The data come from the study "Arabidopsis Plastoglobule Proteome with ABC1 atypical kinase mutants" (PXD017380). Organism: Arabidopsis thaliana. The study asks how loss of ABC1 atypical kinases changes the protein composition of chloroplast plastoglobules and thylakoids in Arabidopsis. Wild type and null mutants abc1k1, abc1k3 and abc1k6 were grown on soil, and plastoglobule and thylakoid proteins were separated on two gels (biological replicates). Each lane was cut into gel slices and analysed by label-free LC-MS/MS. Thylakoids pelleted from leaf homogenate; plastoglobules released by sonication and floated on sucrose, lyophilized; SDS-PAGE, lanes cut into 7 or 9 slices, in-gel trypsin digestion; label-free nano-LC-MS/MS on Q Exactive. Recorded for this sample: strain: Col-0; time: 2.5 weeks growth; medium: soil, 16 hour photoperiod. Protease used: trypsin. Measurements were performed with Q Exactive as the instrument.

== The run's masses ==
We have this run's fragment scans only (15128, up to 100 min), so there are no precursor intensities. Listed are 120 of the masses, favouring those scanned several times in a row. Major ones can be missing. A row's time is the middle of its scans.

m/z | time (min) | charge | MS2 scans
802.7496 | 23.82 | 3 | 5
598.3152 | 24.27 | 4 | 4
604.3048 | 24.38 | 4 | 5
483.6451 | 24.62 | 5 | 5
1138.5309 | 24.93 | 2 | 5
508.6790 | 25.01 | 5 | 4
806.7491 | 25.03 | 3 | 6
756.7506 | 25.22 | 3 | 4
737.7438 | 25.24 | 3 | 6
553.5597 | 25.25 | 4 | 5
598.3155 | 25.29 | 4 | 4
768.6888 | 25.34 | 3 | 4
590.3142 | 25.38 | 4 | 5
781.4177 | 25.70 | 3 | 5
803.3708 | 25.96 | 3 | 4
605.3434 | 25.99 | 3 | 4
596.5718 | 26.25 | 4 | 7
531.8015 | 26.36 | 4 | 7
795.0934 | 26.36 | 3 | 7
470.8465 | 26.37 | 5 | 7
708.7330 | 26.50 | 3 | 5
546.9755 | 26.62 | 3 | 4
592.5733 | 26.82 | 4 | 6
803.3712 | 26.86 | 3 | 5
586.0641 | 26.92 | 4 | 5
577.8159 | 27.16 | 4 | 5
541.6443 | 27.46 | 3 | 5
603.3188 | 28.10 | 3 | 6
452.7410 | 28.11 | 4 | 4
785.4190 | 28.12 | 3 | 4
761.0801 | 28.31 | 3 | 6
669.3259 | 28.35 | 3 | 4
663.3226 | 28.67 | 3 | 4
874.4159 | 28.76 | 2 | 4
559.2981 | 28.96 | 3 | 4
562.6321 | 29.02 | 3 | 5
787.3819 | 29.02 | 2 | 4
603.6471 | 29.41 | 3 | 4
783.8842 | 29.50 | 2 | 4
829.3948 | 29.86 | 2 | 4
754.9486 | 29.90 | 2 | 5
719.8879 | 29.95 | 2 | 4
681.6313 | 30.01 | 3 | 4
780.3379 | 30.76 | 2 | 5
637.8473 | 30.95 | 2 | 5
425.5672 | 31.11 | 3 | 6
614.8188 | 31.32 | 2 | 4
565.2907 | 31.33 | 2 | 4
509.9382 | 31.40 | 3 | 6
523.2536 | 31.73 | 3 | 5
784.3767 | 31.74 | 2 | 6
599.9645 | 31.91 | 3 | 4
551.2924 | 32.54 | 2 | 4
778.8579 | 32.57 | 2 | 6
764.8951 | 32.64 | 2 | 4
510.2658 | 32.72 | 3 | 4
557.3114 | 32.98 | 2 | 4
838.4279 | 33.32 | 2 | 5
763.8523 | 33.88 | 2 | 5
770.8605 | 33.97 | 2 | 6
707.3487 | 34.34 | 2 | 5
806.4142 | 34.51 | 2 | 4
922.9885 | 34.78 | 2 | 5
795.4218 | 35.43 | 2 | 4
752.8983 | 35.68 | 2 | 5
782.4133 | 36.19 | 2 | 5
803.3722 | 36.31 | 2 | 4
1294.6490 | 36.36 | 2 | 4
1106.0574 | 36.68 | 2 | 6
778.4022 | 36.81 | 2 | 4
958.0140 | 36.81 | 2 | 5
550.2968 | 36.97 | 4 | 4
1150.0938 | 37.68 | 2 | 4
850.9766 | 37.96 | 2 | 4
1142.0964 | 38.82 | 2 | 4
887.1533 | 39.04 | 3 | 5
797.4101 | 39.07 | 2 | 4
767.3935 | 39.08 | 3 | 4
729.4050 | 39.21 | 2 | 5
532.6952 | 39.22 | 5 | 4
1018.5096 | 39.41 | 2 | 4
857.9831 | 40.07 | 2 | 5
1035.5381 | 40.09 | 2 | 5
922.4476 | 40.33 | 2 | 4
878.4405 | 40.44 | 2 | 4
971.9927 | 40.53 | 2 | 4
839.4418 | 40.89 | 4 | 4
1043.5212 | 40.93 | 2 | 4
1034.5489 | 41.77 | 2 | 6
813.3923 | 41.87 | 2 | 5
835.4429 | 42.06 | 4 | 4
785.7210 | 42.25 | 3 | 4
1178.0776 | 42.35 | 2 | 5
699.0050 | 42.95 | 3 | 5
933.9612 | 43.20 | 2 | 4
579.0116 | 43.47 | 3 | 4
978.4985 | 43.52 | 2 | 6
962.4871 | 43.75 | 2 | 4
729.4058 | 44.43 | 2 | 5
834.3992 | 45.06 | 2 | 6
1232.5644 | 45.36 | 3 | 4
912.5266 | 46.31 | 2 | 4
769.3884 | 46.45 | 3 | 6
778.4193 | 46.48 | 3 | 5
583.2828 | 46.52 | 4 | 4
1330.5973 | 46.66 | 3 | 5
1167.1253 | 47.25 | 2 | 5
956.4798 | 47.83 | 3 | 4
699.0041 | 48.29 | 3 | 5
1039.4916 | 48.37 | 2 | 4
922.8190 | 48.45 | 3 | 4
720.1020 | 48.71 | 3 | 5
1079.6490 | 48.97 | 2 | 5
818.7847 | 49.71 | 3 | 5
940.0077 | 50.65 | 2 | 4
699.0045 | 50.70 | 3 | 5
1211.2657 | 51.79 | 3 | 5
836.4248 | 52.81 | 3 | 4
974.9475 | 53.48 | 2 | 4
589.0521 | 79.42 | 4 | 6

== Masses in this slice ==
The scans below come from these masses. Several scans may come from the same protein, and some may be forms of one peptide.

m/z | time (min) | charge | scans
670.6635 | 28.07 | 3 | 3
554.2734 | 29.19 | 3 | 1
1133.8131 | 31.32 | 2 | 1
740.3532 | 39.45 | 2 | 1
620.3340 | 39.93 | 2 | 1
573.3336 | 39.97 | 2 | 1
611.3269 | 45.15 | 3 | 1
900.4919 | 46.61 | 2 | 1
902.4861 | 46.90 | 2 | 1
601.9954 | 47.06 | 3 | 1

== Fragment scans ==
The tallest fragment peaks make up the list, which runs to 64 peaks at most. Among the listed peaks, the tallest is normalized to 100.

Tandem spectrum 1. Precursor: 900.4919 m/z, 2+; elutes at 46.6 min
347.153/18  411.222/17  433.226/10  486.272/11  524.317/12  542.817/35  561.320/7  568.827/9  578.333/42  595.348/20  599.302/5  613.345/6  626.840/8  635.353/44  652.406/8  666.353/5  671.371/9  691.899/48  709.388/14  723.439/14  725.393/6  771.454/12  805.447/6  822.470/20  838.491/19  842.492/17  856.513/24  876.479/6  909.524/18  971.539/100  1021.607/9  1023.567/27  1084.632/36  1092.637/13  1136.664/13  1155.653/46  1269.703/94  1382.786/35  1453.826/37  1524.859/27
Candidates, best first:
- FVWKPLAEIANLAAQE	99%
Source protein: NAD(P)H-quinone oxidoreductase subunit N, chloroplastic (ndhN, Q9LVM2)
Fragment annotation:
- y3, 347.153
- PLAE internal, 411.222
- b3, 433.226
- b8 2+, 486.272
- b9 2+, 542.817
- b4, 561.320
- b10 2+, 578.333
- PLAEIA internal, 595.348
- b11-NH3 2+, 626.840
- b11 2+, 635.353
- b12 2+, 691.899
- b6, 771.454
- b7, 842.492
- b8, 971.539
- b9, 1084.632
- b10, 1155.653
- b11, 1269.703
- b12, 1382.786
- b13, 1453.826
- b14, 1524.859

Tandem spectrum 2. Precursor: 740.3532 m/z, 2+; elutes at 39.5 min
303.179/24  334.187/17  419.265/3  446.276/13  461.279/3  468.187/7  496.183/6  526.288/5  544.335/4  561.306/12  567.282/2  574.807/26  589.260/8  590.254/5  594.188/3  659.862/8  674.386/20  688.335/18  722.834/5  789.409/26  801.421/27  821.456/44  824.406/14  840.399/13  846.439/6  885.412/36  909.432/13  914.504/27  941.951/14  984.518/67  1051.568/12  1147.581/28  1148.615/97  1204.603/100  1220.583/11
Candidates, best first:
- M(ox)QGYYFLDISAR	99%
Source protein: NAD(P)H-quinone oxidoreductase subunit N, chloroplastic (ndhN, Q9LVM2)
Fragment annotation:
- y4, 446.276
- b4, 496.183
- y5, 561.306
- y6, 674.386
- y7, 821.456
- y8, 984.518
- y9, 1147.581
- y10, 1204.603

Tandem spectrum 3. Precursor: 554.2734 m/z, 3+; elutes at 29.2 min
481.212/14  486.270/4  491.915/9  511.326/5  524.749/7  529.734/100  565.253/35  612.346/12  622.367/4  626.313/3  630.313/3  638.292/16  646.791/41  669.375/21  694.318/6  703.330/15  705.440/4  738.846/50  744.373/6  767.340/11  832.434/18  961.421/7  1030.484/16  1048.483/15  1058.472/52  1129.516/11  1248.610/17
Candidates, best first:
- AIAIYAPH(cam)EGGYEGR	70%
Source protein: NAD(P)H-quinone oxidoreductase subunit N, chloroplastic (ndhN, Q9LVM2), if the peptide is right
Fragment annotation:
- y8 2+, 481.212
- y9 2+, 529.734
- y10 2+, 565.253
- y6, 638.292
- y11 2+, 646.791
- y12-H2O 2+, 694.318
- y12 2+, 703.330
- y13 2+, 738.846
- y7, 767.340
- y8, 961.421
- y9, 1058.472
- y10, 1129.516

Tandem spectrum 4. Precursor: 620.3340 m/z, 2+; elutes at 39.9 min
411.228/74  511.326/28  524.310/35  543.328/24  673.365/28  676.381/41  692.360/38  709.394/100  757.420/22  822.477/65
Compared with scan 1, this peptide measures about 560.32 Da lighter. Shifted by that mass: scan 1's b8 to 411.228 (b4 here), b9 to 524.310 (b5 here), b11 to 709.394 (b7 here), b12 to 822.477 (b8 here).
Candidates, best first:
- PLAEIANLAAQE	70%
Source protein: NAD(P)H-quinone oxidoreductase subunit N, chloroplastic (ndhN, Q9LVM2), if the peptide is right
Fragment annotation:
- b4, 411.228
- b5, 524.310
- b7-NH3, 692.360
- b7, 709.394
- b8, 822.477

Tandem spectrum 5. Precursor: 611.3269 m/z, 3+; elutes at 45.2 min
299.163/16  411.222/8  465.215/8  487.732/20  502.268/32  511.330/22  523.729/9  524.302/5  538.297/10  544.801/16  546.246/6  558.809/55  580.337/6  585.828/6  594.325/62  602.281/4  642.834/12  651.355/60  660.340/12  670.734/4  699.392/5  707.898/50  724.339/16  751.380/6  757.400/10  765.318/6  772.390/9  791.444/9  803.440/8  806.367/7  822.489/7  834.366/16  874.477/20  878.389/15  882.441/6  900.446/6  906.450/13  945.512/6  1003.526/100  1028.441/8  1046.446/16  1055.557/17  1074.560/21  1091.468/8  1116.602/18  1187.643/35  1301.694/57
Compared with scan 1, this peptide measures about 31.99 Da heavier. Shifted by that mass, divided by the ion's charge: that scan's b3 to 465.215, b6 to 803.440, b7 to 874.477, b8 to 1003.526, b8 2+ to 502.268.
Candidates, best first:
- FVW(diox)KPLAEIANLAAQE	85%
Source protein: NAD(P)H-quinone oxidoreductase subunit N, chloroplastic (ndhN, Q9LVM2)
Fragment annotation:
- PLAE internal, 411.222
- b3, 465.215
- b8 2+, 502.268
- b9 2+, 558.809
- b10 2+, 594.325
- b11-NH3 2+, 642.834
- b11 2+, 651.355
- b12 2+, 707.898
- b6, 803.440
- b7, 874.477
- b8, 1003.526
- b9, 1116.602
- b10, 1187.643
- b11, 1301.694

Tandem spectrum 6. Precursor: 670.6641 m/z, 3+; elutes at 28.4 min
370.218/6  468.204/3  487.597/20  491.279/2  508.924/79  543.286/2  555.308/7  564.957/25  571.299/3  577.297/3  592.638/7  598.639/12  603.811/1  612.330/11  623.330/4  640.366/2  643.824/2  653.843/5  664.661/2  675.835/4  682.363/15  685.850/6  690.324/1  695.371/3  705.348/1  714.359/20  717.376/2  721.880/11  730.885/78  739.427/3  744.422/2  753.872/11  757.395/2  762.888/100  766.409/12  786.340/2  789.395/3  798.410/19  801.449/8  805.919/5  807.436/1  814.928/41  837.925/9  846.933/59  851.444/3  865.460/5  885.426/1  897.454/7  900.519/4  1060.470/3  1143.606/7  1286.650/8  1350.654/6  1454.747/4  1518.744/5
Candidates, best first:
- SETPAPGM(ox)NGAIEVPRPDR	99%
Source protein: hypothetical protein (AT9943_LOCUS14073, A0A7G2EYR4)
Fragment annotation:
- y6 2+, 370.218
- b5-H2O, 468.204
- y8 2+, 491.279
- y10 2+, 555.308
- y16 3+, 564.957
- y17 3+, 598.639
- y11-NH3 2+, 603.811
- y11 2+, 612.330
- y5-NH3, 623.330
- y5, 640.366
- p-H2O 3+, 664.661
- y13-CH4SO 2+, 682.363
- y12 2+, 685.850
- y13-H2O 2+, 705.348
- y13 2+, 714.359
- y14-CH4SO 2+, 730.885
- y6, 739.427
- y14-H2O 2+, 753.872
- y14 2+, 762.888
- y15-CH4SO 2+, 766.409
- y15-H2O 2+, 789.395
- y15 2+, 798.410
- y16-CH4SO 2+, 814.928
- y16-H2O 2+, 837.925
- y16 2+, 846.933
- y7-NH3, 851.444
- y17-CH4SO 2+, 865.460
- y17 2+, 897.454

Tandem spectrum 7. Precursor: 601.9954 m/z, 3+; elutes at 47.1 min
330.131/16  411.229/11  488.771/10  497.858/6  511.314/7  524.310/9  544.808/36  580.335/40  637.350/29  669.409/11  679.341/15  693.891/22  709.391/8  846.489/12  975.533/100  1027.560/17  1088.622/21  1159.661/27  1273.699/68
Candidates, best first:
- FVW(kyn)KPLAEIANLAAQE	35%
Source protein: NAD(P)H-quinone oxidoreductase subunit N, chloroplastic (ndhN, Q9LVM2), if the peptide is right
Fragment annotation:
- y3-NH3, 330.131
- PLAEI internal, 524.310
- b9 2+, 544.808
- b10 2+, 580.335
- b11 2+, 637.350
- b12 2+, 693.891
- b7, 846.489
- b8, 975.533
- b9, 1088.622
- b10, 1159.661
- b11, 1273.699

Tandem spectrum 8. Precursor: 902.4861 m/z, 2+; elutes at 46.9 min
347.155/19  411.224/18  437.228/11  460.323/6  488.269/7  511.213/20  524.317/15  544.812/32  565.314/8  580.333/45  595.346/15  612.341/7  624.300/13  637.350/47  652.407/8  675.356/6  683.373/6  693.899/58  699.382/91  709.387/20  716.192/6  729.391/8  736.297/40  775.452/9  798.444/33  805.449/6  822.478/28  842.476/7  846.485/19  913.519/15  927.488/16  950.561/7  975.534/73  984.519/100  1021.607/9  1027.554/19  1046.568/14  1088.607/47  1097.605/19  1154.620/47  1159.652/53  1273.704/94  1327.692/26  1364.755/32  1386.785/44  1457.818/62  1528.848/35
Compared with scan 1, the neutral mass is about 3.99 Da heavier. Shared peaks include that scan's y3. Shifted by that mass, divided by the ion's charge: that scan's b4 to 565.314, b6 to 775.452, b7 to 846.485, b8 to 975.534, b8 2+ to 488.269.
Candidates, best first:
- FVW(kyn)KPLAEIANLAAQE	85%
Source protein: NAD(P)H-quinone oxidoreductase subunit N, chloroplastic (ndhN, Q9LVM2)
Fragment annotation:
- y3, 347.155
- PLAE internal, 411.224
- b8 2+, 488.269
- b9 2+, 544.812
- b4, 565.314
- b10 2+, 580.333
- PLAEIA internal, 595.346
- b11 2+, 637.350
- b12 2+, 693.899
- b6, 775.452
- b7, 846.485
- b8, 975.534
- b9, 1088.607
- b10, 1159.652
- b11, 1273.704
- b12, 1386.785
- b13, 1457.818
- b14, 1528.848

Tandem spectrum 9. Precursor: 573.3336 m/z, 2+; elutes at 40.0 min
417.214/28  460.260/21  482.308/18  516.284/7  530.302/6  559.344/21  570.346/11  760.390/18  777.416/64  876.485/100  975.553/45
Candidates, best first:
- GLVVW(diox)VLEAK	40%
Source protein: NAD(P)H-quinone oxidoreductase subunit N, chloroplastic (ndhN, Q9LVM2), if the peptide is right
Fragment annotation:
- VVW(diox) internal, 417.214
- VVW(diox)V internal, 516.284
- y5, 559.344
- y6-NH3, 760.390
- y6, 777.416
- y7, 876.485
- y8, 975.553

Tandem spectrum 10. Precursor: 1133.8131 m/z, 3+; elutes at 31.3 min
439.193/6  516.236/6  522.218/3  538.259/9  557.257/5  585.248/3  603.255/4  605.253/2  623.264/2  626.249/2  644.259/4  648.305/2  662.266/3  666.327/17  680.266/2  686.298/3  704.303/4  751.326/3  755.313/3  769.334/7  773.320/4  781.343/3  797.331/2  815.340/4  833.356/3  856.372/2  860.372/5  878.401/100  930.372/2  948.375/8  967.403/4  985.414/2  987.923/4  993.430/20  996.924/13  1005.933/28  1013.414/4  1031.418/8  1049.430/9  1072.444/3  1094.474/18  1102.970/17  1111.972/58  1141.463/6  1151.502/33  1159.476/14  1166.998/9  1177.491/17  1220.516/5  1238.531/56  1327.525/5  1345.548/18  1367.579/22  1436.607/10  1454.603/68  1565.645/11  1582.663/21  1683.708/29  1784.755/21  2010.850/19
Candidates, best first:
- ATDVESTEDTQPDPETTQSESGTDPDQFESR	99%
Source protein: hypothetical protein (At3g12345, A0A384KES6)
Fragment annotation:
- b5, 516.236
- y4, 538.259
- PETTQ internal, 557.257
- b6-H2O, 585.248
- b6, 603.255
- y5-H2O, 648.305
- y5, 666.327
- b7-H2O, 686.298
- b7, 704.303
- y6, 781.343
- b8-H2O, 815.340
- b8, 833.356
- y7, 878.401
- b9-H2O, 930.372
- b9, 948.375
- y8, 993.430
- y18-H2O 2+, 996.924
- y18 2+, 1005.933
- b10-H2O, 1031.418
- b10, 1049.430
- y9, 1094.474
- y20-H2O 2+, 1102.970
- y20 2+, 1111.972
- y10, 1151.502
- b11-H2O, 1159.476
- y21-H2O 2+, 1166.998
- b11, 1177.491
- y11-H2O, 1220.516
- y11, 1238.531
- y12, 1367.579
- y13-H2O, 1436.607
- y13, 1454.603
- y14-NH3, 1565.645
- y14, 1582.663
- y15, 1683.708
- y16, 1784.755
- y18, 2010.850

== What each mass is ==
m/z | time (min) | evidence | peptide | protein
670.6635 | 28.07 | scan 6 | SETPAPGM(ox)NGAIEVPRPDR | hypothetical protein (A0A7G2EYR4)
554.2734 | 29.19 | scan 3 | AIAIYAPH(cam)EGGYEGR (uncertain) | ndhN, if the peptide is right
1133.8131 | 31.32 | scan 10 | ATDVESTEDTQPDPETTQSESGTDPDQFESR | hypothetical protein (A0A384KES6)
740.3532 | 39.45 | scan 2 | M(ox)QGYYFLDISAR | ndhN
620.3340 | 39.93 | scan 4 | PLAEIANLAAQE (uncertain) | ndhN, if the peptide is right
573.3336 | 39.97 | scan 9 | GLVVW(diox)VLEAK (only a guess) | ndhN, if the peptide is right
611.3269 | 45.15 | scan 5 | FVW(diox)KPLAEIANLAAQE | ndhN
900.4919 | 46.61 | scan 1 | FVWKPLAEIANLAAQE | ndhN
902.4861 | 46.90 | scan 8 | FVW(kyn)KPLAEIANLAAQE | ndhN
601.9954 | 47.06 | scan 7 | FVW(kyn)KPLAEIANLAAQE (only a guess) | ndhN, if the peptide is right

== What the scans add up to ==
- Scans 1, 2, 5 and 8: 2 peptides of NAD(P)H-quinone oxidoreductase subunit N, chloroplastic (ndhN, Q9LVM2). These scans cover residues 95-106 and 194-209 of its 209 residues. Scans 3, 4, 7 and 9 may belong here too.